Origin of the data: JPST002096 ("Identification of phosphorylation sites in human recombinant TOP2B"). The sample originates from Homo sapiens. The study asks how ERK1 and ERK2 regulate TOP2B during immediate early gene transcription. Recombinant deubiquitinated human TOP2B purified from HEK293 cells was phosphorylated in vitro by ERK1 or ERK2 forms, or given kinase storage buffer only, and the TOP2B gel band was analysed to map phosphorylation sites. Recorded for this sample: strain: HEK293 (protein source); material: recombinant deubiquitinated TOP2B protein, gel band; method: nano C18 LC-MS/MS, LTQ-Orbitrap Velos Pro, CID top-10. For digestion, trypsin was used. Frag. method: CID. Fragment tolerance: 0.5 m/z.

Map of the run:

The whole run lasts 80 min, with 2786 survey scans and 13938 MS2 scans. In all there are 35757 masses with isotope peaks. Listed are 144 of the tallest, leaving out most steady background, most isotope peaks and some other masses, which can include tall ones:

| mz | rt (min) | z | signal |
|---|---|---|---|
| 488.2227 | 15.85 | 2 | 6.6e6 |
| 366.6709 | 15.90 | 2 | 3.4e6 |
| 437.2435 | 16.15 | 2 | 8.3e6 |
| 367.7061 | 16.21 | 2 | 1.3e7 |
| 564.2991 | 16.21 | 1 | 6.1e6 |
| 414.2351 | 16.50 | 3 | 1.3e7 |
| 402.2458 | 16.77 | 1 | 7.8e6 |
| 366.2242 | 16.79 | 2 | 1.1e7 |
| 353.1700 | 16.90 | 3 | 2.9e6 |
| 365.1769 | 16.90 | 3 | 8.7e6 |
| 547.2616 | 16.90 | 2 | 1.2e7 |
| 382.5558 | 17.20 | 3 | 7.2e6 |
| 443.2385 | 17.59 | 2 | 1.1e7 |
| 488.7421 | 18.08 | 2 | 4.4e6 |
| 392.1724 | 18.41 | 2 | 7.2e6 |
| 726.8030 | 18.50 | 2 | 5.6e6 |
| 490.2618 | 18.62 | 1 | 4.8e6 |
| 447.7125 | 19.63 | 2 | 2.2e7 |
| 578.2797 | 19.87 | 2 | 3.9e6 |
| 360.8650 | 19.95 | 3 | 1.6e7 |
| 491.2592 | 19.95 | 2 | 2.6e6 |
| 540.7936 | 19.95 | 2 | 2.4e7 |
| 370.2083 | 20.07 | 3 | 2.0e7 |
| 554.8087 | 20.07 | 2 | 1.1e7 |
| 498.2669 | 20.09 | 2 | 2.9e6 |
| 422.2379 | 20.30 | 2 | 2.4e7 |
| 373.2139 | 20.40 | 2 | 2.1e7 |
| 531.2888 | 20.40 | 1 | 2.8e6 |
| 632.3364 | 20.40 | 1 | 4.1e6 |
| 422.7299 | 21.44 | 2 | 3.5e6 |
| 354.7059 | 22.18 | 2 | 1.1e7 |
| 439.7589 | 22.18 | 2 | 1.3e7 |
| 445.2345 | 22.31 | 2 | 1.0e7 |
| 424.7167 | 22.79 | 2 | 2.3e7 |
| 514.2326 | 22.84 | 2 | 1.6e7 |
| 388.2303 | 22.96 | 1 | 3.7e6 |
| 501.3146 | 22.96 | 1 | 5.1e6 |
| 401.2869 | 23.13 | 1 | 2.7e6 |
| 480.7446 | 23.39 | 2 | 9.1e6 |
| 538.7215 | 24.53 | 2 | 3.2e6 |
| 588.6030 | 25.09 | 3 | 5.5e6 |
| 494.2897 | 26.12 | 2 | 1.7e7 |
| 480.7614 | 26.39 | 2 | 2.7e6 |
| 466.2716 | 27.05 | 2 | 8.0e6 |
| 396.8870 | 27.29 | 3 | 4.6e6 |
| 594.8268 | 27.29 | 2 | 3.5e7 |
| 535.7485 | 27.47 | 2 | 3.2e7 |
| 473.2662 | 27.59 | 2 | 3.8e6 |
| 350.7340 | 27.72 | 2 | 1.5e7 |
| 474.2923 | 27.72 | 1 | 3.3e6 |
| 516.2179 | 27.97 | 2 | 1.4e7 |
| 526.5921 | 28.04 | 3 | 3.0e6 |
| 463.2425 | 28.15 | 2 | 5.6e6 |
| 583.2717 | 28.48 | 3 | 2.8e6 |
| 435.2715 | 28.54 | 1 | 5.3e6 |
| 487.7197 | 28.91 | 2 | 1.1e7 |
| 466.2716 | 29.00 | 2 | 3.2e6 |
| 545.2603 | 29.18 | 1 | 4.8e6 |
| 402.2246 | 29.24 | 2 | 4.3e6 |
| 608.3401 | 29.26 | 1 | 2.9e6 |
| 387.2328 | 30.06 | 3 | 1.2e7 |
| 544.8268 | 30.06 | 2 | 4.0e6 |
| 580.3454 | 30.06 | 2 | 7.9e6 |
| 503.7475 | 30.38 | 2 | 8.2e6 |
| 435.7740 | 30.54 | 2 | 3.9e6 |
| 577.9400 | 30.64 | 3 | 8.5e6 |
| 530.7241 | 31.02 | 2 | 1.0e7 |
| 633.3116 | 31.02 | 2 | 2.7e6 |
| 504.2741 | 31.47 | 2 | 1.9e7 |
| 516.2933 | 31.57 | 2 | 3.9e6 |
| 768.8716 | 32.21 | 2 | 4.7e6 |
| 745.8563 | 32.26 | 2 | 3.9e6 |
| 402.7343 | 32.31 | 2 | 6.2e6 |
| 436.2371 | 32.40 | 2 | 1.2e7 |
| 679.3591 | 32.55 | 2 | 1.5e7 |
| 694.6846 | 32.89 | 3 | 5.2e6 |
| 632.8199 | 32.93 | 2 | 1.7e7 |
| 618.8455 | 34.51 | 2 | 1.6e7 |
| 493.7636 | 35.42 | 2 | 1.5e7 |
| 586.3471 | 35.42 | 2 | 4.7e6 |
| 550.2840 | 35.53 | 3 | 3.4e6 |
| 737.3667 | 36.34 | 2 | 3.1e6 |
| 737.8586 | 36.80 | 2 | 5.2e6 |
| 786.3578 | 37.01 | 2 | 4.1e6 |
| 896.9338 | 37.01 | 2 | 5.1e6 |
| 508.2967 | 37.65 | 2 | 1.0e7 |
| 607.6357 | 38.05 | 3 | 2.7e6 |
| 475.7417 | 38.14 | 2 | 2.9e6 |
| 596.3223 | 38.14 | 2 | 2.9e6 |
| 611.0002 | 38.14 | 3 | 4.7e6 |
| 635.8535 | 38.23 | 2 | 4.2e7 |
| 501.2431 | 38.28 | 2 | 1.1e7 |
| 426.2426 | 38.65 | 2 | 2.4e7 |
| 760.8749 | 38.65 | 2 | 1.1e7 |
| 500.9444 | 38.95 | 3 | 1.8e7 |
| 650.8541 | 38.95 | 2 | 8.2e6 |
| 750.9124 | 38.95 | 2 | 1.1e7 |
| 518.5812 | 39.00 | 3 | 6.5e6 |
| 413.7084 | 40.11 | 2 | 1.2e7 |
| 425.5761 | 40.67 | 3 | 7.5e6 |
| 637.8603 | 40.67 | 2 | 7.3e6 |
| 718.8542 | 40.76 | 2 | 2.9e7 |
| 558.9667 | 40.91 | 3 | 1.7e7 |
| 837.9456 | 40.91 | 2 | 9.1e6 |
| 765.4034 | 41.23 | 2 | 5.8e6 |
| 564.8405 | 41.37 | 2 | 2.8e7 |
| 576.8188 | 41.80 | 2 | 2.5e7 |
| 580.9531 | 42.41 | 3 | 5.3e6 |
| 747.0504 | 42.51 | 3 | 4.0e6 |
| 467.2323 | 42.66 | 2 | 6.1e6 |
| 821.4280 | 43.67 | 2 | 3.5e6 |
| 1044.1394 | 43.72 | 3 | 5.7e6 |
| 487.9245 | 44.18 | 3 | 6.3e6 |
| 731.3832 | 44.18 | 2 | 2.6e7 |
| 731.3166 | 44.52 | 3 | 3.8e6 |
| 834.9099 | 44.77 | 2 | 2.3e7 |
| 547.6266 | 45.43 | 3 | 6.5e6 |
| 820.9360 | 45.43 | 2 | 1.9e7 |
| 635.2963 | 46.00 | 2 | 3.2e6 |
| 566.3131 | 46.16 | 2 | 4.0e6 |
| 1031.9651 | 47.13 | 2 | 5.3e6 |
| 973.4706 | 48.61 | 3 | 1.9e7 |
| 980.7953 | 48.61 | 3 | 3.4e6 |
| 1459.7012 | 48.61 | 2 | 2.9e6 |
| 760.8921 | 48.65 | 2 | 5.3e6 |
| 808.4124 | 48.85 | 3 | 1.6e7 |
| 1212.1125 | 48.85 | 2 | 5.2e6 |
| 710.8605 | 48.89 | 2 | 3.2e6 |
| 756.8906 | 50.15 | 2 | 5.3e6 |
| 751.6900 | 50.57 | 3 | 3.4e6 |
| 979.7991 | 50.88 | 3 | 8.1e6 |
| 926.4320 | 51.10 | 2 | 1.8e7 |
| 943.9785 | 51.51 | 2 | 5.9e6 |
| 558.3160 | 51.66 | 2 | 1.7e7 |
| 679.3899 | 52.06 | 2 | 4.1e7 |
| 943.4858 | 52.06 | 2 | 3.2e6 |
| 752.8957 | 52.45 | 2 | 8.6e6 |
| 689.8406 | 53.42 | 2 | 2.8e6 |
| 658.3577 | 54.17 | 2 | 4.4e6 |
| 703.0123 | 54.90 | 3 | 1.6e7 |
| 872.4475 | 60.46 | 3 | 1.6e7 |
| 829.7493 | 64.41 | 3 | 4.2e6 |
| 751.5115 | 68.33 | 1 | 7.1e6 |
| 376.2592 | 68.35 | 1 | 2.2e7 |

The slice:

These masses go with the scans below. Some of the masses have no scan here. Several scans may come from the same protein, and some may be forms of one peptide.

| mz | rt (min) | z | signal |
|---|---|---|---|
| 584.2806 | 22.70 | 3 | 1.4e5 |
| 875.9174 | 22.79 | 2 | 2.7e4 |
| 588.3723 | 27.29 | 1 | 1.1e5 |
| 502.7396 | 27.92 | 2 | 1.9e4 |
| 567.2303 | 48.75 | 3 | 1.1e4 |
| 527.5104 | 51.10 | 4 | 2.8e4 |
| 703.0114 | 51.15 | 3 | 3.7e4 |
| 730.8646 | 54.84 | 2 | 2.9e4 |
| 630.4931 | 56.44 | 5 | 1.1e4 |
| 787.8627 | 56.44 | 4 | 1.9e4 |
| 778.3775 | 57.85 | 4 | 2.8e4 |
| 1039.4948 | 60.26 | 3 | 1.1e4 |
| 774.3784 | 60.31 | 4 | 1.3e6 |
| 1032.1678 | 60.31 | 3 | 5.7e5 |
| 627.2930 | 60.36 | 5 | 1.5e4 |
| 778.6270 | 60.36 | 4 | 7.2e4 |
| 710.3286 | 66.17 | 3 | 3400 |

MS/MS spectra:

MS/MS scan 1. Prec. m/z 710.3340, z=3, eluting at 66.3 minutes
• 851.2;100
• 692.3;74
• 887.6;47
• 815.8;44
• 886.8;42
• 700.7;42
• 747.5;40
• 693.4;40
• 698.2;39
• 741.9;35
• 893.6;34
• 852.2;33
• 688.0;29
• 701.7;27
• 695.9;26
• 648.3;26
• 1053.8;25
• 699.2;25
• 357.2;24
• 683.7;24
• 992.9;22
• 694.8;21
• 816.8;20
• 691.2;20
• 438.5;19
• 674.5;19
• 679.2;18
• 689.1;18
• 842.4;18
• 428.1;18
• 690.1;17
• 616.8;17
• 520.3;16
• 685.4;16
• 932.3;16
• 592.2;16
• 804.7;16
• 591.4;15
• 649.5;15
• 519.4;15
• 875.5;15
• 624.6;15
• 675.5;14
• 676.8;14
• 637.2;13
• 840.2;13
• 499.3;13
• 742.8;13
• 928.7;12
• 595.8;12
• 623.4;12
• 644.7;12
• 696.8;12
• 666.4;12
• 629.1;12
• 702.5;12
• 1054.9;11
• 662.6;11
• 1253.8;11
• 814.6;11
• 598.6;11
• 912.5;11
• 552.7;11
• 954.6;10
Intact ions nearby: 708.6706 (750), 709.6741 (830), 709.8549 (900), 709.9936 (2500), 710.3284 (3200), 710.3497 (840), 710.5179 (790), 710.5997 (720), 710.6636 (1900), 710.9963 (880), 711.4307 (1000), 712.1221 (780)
Annotation: no ion series assigned
Leading candidate: none found

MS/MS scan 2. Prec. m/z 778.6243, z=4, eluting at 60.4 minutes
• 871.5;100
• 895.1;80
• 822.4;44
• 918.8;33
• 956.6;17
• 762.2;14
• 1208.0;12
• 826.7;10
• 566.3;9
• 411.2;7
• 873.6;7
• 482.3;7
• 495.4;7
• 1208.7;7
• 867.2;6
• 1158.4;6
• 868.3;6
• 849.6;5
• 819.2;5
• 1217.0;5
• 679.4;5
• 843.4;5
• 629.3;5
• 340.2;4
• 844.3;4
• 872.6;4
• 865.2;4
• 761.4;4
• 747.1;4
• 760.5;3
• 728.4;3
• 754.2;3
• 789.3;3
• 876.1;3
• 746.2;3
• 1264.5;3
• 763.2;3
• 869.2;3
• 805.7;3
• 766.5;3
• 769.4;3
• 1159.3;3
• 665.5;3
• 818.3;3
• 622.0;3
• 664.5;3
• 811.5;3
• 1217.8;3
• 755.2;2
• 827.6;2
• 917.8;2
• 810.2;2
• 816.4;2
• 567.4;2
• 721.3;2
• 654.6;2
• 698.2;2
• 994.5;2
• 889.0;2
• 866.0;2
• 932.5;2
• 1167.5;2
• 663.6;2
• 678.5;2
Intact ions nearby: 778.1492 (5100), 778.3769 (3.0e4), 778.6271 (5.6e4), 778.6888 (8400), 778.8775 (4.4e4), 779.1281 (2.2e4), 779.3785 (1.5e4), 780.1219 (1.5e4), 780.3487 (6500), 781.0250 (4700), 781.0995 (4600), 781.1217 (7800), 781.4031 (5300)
Annotation: y23+++ = 871.5 | y24+++ = 895.1 | y22+++ = 822.4 | y25+++ = 918.8 | y26+++ = 956.6 | y14++ = 762.2 | b21-H2O++ = 1208.0 | y15++ = 826.7 | y6 = 566.3 | b5-H2O = 482.3 | y5 = 495.4 | y7 = 679.4 | b6-H2O = 629.3 | y8-H2O = 760.5 | y6 13C = 567.4
Leading candidate: EDLAAFVEELDKVESQ[+0.9840]EREDVLAGM[+15.9949]SGK
Certainty: tentative, 60%
Other possibilities: EDLAAFVEELDKVESQEREDVLAGM[+15.9949]SGK picked at isotope +1, doubtful, 30%
Source protein: DNA topoisomerase 2-beta (TOP2B, Q02880)

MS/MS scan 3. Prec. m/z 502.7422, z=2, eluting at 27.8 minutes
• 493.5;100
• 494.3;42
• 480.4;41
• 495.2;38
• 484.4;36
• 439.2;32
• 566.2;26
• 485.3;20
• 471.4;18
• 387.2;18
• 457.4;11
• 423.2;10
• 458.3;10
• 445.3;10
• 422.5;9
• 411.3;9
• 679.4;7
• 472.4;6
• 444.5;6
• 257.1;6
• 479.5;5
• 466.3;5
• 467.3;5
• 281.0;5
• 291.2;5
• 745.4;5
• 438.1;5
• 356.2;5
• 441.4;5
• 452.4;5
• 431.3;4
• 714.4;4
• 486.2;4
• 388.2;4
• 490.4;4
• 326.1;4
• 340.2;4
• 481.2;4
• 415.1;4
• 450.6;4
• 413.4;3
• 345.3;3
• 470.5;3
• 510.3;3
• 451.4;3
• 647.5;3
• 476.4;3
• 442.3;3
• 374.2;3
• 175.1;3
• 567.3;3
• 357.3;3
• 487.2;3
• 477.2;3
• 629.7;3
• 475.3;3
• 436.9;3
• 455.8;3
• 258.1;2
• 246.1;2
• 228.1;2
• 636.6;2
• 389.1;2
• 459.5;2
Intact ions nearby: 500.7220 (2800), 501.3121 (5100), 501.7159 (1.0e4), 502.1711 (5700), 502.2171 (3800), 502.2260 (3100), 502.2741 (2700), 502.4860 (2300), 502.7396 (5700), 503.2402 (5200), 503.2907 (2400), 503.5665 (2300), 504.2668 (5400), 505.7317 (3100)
Annotation: parent-H2O++ = 493.5 | y5 = 495.2 | b4 = 439.2 | y6 = 566.2 | a4 = 411.3 | y7 = 679.4 | y3 = 291.2 | b7 = 714.4 | b3 = 326.1 | b5 = 510.3 | b6 = 567.3
Leading candidate: ED[-18.0106]VLAGM[+15.9949]SGK
Certainty: tentative, 55%
Other possibilities: E[-18.0106]DVLAGM[+15.9949]SGK, doubtful, 35%
Source protein: DNA topoisomerase 2-beta (TOP2B, Q02880)

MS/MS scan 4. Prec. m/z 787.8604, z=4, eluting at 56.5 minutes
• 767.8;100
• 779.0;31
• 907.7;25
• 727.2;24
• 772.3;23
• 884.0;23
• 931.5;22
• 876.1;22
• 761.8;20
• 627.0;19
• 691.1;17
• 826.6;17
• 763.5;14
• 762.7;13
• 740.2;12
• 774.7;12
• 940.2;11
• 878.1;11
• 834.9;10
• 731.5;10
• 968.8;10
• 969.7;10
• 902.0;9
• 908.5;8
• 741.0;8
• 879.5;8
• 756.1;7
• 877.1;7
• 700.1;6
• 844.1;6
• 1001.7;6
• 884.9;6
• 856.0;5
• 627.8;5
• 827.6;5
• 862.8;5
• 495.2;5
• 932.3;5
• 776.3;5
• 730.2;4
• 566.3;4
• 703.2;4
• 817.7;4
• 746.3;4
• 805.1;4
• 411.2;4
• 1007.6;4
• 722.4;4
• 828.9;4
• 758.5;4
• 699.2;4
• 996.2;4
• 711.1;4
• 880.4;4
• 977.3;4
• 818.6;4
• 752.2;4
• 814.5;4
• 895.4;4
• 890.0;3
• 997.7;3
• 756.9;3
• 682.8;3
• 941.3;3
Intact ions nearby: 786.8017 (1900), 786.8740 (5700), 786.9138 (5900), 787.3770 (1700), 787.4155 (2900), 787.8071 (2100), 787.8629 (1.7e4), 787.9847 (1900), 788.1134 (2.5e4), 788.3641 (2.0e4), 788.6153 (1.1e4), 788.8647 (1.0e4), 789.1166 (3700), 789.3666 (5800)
Annotation: y24+++ = 907.7 | y23+++ = 884.0 | y16++ = 876.1 | y14++ = 761.8 | y15++ = 826.6 | y17++ = 940.2 | y22+++ = 834.9 | y5 = 495.2 | y6 = 566.3 | b7 = 746.3 | b4-H2O = 411.2 | y18++ = 997.7
Leading candidate: EDLAAFVEELDKVESQEREDVLAGM[+15.9949]SGK with a calcium ion in place of two protons (+37.947 Da) (unlocalised)
Certainty: fairly confident, 90%
Source protein: DNA topoisomerase 2-beta (TOP2B, Q02880)

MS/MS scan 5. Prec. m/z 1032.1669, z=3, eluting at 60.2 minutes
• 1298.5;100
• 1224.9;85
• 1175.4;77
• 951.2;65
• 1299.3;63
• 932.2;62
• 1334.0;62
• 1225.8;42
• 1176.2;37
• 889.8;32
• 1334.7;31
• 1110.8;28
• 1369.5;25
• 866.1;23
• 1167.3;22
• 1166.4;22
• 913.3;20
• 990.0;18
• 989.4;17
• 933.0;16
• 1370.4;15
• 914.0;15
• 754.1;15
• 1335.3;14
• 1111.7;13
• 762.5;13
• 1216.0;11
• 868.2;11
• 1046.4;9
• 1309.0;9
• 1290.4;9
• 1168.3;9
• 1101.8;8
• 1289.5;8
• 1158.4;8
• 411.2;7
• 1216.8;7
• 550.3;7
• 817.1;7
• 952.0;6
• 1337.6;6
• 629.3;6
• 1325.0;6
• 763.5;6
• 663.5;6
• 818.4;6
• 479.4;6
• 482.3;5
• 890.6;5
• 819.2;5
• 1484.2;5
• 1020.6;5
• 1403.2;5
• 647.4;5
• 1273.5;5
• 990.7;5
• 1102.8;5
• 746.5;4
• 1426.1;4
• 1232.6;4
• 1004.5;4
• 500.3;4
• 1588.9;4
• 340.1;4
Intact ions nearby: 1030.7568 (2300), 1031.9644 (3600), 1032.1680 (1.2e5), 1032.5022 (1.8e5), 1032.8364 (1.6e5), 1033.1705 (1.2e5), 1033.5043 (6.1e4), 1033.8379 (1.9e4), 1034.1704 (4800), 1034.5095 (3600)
Against scan 4, the neutral mass is about 53.93 Da lighter. Recurring here: that scan's b7. Moved by the same mass, divided by the ion's charge: that scan's y23+++ to 866.1, y24+++ to 889.8.
Annotation: y23++ = 1298.5 | y22++ = 1224.9 | y21++ = 1175.4 | y26+++ = 951.2 | y17++ = 932.2 | y24++ = 1334.0 | y24+++ = 889.8 | y20++ = 1110.8 | y25++ = 1369.5 | y23+++ = 866.1 | b20++ = 1167.3 | y25+++ = 913.3 | y14++ = 754.1 | y8 = 762.5 | y16++ = 868.2 | y19++ = 1046.4 | b23++ = 1309.0 | y20-H2O++ or y20-NH3++ = 1101.8 | b4-H2O = 411.2 | y6 = 550.3 | b6-H2O = 629.3 | y8 13C = 763.5 | y7 = 663.5 | y5 = 479.4 | b5-H2O = 482.3 | b6 = 647.4 | b7 = 746.5 | y26++ = 1426.1 | b11 = 1232.6 | b9 = 1004.5 | b5 = 500.3 | b14 = 1588.9 | b3-H2O = 340.1
Leading candidate: EDLAAFVEELDKVESQEREDVLAGMSGK
Certainty: confident, 99%
Source protein: DNA topoisomerase 2-beta (TOP2B, Q02880)

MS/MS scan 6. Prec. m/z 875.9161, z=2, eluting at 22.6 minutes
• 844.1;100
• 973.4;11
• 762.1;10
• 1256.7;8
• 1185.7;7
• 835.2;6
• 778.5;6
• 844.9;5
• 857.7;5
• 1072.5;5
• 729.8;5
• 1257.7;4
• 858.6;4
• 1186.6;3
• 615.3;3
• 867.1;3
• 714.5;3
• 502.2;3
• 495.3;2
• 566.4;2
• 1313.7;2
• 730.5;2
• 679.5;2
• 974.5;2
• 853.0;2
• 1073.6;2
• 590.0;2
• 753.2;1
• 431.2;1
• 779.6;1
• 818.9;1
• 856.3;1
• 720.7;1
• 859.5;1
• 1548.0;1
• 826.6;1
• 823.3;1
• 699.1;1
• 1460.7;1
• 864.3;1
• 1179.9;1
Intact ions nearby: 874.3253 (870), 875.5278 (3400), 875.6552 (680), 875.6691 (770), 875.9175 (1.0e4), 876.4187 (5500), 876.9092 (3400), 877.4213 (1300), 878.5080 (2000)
Relative to scan 4, the neutral mass is about 1397.59 Da lighter. Shared peaks include scan 4's y5, y6 and y14++.
Annotation: b8 = 973.4 | y14++ = 762.1 | b11 = 1256.7 | b10 = 1185.7 | y8 = 778.5 | b9 = 1072.5 | b11 13C = 1257.7 | b10 13C = 1186.6 | parent-H2O++ = 867.1 | y5 = 495.3 | y6 = 566.4 | b12 = 1313.7 | y7 = 679.5 | b8 13C = 974.5 | b9 13C = 1073.6 | y8 13C = 779.6
Leading candidate: VESQEREDVLAGM[+15.9949]SGK
Certainty: confident, 99%
Source protein: DNA topoisomerase 2-beta (TOP2B, Q02880)

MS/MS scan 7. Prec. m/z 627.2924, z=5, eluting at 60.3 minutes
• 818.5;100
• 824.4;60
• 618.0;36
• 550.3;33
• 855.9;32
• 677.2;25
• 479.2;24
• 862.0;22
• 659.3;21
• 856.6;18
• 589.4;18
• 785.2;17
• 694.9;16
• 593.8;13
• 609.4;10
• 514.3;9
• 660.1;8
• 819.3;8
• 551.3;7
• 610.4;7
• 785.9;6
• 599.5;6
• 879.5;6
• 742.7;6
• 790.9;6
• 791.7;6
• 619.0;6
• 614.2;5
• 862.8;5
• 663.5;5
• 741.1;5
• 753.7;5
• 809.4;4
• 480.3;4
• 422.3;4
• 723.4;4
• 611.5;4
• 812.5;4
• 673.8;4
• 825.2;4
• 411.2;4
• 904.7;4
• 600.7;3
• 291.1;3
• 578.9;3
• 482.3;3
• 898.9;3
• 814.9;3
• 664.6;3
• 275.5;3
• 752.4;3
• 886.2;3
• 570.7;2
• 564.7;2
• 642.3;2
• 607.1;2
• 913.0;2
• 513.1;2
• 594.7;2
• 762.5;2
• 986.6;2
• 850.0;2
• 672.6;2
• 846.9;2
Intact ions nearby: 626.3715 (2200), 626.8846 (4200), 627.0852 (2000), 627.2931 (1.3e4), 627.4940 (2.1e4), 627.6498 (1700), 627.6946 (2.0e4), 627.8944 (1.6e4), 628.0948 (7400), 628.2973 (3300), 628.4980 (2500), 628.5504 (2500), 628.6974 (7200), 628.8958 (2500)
Annotation: y15++ = 818.5 | b21+++ = 824.4 | y6 = 550.3 | y5 = 479.2 | b22+++ = 862.0 | y18+++ = 660.1 | y6 13C = 551.3 | y7 = 663.5 | y5 13C = 480.3 | y4 = 422.3 | b4-H2O = 411.2 | y3 = 291.1 | y7 13C = 664.6 | y8 = 762.5
Leading candidate: EDLAAFVEELDKVESQEREDVLAGMSGK + a calcium ion in place of two protons (+37.947 Da) (site open)
Certainty: tentative, 40%
Other possibilities: something unlisted, tentative, 60%
Source protein: DNA topoisomerase 2-beta (TOP2B, Q02880), if the peptide is right

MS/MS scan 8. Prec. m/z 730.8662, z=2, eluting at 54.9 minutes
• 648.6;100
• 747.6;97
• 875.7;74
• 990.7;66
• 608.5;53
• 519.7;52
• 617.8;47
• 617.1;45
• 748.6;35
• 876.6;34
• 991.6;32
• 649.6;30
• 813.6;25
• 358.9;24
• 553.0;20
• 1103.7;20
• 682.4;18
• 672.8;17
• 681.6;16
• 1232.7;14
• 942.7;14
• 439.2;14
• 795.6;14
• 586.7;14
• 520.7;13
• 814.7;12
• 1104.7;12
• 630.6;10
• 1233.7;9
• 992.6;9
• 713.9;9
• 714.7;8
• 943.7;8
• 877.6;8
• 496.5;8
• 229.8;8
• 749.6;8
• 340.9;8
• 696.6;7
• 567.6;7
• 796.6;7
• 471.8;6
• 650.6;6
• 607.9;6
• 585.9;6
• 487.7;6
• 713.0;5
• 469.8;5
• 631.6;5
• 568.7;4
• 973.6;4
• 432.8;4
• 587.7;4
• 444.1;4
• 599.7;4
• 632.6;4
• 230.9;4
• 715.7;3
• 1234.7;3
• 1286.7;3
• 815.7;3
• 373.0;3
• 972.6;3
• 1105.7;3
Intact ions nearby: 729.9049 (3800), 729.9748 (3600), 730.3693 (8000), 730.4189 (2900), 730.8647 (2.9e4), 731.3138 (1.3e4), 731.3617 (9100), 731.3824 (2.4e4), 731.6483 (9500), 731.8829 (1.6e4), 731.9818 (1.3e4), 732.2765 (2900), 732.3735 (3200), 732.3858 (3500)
Annotation: y5 = 648.6 | y6 = 747.6 | y7 = 875.7 | y8 = 990.7 | y4 = 519.7 | y10++ = 617.1 | y6 13C = 748.6 | y7 13C = 876.6 | y8 13C = 991.6 | y5 13C = 649.6 | b7 = 813.6 | y9 = 1103.7 | y11-H2O++ = 672.8 | y11++ = 681.6 | y10 = 1232.7 | b8 = 942.7 | b7-H2O = 795.6 | b5 = 586.7 | y4 13C = 520.7 | b7 13C = 814.7 | y9 13C = 1104.7 | y5-H2O = 630.6 | y10 13C = 1233.7 | b8 13C = 943.7 | b6-H2O = 696.6 | y8-NH3 = 973.6 | b5 13C = 587.7 | b11 = 1286.7 | y8-H2O = 972.6
Leading candidate: VEELDKVESQER
Certainty: confident, 99%
Source protein: DNA topoisomerase 2-beta (TOP2B, Q02880)

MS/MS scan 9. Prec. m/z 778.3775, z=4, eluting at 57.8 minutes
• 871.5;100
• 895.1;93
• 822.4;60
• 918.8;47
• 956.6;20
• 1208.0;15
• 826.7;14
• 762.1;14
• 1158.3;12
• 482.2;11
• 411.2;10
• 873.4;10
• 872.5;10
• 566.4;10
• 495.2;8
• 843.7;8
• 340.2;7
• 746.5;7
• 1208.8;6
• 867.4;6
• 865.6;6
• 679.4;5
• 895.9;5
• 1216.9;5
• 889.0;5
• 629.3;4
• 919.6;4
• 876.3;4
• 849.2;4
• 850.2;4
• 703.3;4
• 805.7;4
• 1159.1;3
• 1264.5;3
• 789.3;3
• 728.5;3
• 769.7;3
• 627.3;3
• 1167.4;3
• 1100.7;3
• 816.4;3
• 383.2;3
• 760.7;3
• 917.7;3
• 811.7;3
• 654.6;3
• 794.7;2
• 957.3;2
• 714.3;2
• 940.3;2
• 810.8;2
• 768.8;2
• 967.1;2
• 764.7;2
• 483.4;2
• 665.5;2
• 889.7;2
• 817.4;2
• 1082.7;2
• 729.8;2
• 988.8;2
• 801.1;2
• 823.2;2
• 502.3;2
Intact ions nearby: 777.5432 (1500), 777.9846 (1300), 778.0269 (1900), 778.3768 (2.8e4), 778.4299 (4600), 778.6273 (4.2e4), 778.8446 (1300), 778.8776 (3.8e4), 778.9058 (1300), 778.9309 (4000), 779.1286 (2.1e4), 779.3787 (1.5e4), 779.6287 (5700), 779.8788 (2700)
Compared with scan 5, this peptide measures about 16.00 Da heavier. Shared peaks include scan 5's b7. Moved by the same mass, divided by the ion's charge: scan 5's y5 to 495.2, y6 to 566.4, y7 to 679.4, y14++ to 762.1, y17++ to 940.3.
Annotation: y23+++ = 871.5 | y24+++ = 895.1 | y22+++ = 822.4 | y25+++ = 918.8 | y26+++ = 956.6 | b21-H2O++ or b21-NH3++ = 1208.0 | y15++ = 826.7 | y14++ = 762.1 | b20-H2O++ = 1158.3 | b5-H2O = 482.2 | b4-H2O = 411.2 | y6 = 566.4 | y5 = 495.2 | b7 = 746.5 | y7 = 679.4 | b21++ = 1216.9 | b6-H2O = 629.3 | b7-H2O = 728.5 | y17++ = 940.3 | b17++ = 967.1 | b5-H2O 13C = 483.4
Leading candidate: EDLAAFVEELDKVESQEREDVLAGM[+15.9949]SGK
Certainty: confident, 99%
Source protein: DNA topoisomerase 2-beta (TOP2B, Q02880)

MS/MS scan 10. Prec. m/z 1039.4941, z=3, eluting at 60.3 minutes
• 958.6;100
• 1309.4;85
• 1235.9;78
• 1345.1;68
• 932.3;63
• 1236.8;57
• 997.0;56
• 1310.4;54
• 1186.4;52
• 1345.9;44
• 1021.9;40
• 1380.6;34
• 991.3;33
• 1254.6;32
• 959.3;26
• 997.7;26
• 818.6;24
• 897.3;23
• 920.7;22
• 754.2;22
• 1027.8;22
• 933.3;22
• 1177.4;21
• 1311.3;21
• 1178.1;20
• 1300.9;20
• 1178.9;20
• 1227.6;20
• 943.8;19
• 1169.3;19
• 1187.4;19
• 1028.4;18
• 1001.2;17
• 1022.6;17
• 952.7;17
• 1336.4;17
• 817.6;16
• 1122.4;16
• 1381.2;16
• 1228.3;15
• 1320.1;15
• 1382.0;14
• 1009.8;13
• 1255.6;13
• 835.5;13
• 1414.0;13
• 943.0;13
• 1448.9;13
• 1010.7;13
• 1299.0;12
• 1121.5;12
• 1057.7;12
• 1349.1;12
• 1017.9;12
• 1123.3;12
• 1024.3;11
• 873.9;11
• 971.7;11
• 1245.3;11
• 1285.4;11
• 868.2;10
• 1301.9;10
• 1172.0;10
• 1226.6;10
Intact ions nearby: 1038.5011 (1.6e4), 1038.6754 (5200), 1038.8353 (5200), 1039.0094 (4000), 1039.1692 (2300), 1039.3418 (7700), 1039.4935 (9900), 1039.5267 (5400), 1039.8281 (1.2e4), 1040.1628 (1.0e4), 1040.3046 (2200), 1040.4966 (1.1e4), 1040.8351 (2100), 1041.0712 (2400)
Relative to scan 5, this peptide measures about 21.98 Da heavier. Recurring here: scan 5's y14++, y16++ and y17++. Shifted by that mass, divided by the ion's charge: scan 5's b11 to 1254.6, b20++ to 1178.1, y21++ to 1186.4, y22++ to 1235.9, y23++ to 1309.4.
Annotation: y23++ = 1309.4 | y22++ = 1235.9 | y24++ = 1345.1 | y17++ = 932.3 | y21++ = 1186.4 | y25++ = 1380.6 | b11 = 1254.6 | y15++ = 818.6 | y14++ = 754.2 | b20++ = 1178.1 | b21++ = 1227.6 | b11 13C = 1255.6 | y20++ or b10-H2O = 1121.5 | y16++ = 868.2
Leading candidate: EDLAAFVEELDKVESQEREDVLAGMSGK, carrying a sodium ion in place of a proton (+21.982 Da) at an undetermined site
Certainty: fairly confident, 90%
Source protein: DNA topoisomerase 2-beta (TOP2B, Q02880)

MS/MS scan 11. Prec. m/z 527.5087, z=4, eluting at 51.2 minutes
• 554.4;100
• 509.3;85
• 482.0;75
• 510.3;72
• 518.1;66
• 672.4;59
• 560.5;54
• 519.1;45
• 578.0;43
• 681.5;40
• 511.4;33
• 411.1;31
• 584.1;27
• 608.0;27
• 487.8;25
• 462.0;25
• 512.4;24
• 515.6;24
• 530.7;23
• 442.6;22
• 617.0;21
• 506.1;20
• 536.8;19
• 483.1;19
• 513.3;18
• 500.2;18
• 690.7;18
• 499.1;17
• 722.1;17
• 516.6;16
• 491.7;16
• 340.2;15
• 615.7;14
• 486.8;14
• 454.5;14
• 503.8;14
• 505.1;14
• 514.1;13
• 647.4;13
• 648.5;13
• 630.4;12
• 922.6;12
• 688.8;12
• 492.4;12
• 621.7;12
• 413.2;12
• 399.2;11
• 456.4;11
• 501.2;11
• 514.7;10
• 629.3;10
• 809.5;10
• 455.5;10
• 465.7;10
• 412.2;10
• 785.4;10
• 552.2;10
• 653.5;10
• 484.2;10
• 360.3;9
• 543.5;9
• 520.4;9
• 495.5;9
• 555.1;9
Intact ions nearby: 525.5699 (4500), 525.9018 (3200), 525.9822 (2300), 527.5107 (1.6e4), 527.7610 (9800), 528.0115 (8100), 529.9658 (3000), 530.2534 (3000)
Compared with scan 5, the neutral mass is about 987.47 Da lighter. The peaks in common include scan 5's b5 and b6. Shifted by that mass, divided by the ion's charge: that scan's y19++ to 552.2 (y9++ here), y21++ to 681.5 (y11++ here), y24+++ to 560.5 (y14+++ here).
Annotation: y14+++ = 560.5 | y11++ = 681.5 | b4-H2O = 411.1 | y10++ or b11++ = 617.0 | b5 = 500.2 | b6 = 647.4 | b6-H2O = 629.3 | b4-H2O 13C = 412.2 | y9++ = 552.2
Leading candidate: EDLAAFVEELDKVESQER
Certainty: confident, 99%
Source protein: DNA topoisomerase 2-beta (TOP2B, Q02880)

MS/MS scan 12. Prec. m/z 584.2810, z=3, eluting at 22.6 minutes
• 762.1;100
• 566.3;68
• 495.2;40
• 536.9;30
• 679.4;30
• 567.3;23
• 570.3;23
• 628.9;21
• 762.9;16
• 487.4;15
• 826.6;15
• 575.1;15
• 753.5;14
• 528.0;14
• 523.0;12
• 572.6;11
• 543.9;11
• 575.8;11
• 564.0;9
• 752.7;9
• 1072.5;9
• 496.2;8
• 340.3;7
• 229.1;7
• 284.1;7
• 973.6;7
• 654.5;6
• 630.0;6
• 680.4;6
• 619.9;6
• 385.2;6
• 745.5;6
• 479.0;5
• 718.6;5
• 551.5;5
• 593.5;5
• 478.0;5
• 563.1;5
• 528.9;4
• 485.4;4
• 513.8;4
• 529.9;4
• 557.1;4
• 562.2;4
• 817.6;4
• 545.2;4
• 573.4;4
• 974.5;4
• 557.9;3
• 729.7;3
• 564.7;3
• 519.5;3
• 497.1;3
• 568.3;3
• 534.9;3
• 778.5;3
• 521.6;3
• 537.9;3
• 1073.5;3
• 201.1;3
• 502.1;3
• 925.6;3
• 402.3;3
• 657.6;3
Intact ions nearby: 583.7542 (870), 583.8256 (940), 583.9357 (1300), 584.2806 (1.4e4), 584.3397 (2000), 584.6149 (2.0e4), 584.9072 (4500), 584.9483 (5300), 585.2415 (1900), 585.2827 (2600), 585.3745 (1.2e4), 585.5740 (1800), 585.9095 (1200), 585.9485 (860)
Same neutral mass as scan 6, in a different charge state and at about the same time. Recurring here: scan 6's b8, b9, y5, y6, y7, y8 and y14++.
Annotation: y14++ = 762.1 | y6 = 566.3 | y5 = 495.2 | b9++ = 536.9 | y7 = 679.4 | y6 13C = 567.3 | b11++ = 628.9 | b8++ = 487.4 | y15++ = 826.6 | b9-H2O++ = 528.0 | b9 = 1072.5 | y5 13C = 496.2 | b2 = 229.1 | b8 = 973.6 | y12++ = 654.5 | y7 13C = 680.4 | y13++ = 718.6 | b8 13C = 974.5 | y8 = 778.5 | b9 13C = 1073.5 | a2 = 201.1
Leading candidate: VESQEREDVLAGM[+15.9949]SGK
Certainty: confident, 99%
Source protein: DNA topoisomerase 2-beta (TOP2B, Q02880)

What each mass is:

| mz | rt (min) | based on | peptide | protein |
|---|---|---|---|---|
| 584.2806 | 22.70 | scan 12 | VESQEREDVLAGM[+15.9949]SGK | TOP2B |
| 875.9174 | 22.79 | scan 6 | VESQEREDVLAGM[+15.9949]SGK | TOP2B |
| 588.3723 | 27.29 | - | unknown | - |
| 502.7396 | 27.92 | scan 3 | ED[-18.0106]VLAGM[+15.9949]SGK (site uncertain) | TOP2B |
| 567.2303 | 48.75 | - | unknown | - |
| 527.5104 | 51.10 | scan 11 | EDLAAFVEELDKVESQER | TOP2B |
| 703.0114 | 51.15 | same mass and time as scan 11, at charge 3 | EDLAAFVEELDKVESQER | TOP2B |
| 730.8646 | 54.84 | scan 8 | VEELDKVESQER | TOP2B |
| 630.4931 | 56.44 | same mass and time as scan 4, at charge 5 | EDLAAFVEELDKVESQEREDVLAGM[+15.9949]SGK + a calcium ion in place of two protons (+37.947 Da) (site open) | TOP2B |
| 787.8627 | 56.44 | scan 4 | EDLAAFVEELDKVESQEREDVLAGM[+15.9949]SGK plus a calcium ion in place of two protons (+37.947 Da), site not determined | TOP2B |
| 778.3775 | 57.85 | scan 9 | EDLAAFVEELDKVESQEREDVLAGM[+15.9949]SGK | TOP2B |
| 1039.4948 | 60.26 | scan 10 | EDLAAFVEELDKVESQEREDVLAGMSGK and a sodium ion in place of a proton (+21.982 Da), position not fixed by the fragments | TOP2B |
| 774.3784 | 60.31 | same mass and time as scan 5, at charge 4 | EDLAAFVEELDKVESQEREDVLAGMSGK | TOP2B |
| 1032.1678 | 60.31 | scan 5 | EDLAAFVEELDKVESQEREDVLAGMSGK | TOP2B |
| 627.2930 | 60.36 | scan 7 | EDLAAFVEELDKVESQEREDVLAGMSGK and a calcium ion in place of two protons (+37.947 Da), position not fixed by the fragments (only a guess) | TOP2B, if the peptide is right |
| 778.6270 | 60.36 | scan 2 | EDLAAFVEELDKVESQ[+0.9840]EREDVLAGM[+15.9949]SGK (uncertain) | TOP2B |
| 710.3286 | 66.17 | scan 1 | unknown | - |

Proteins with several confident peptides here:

- Scans 2, 3, 4, 5, 6, 8, 9, 10, 11 and 12: 5 peptides of DNA topoisomerase 2-beta (TOP2B, Q02880). These scans cover residues 1187-1214 of its 1626 residues. Scan 7 may belong here too.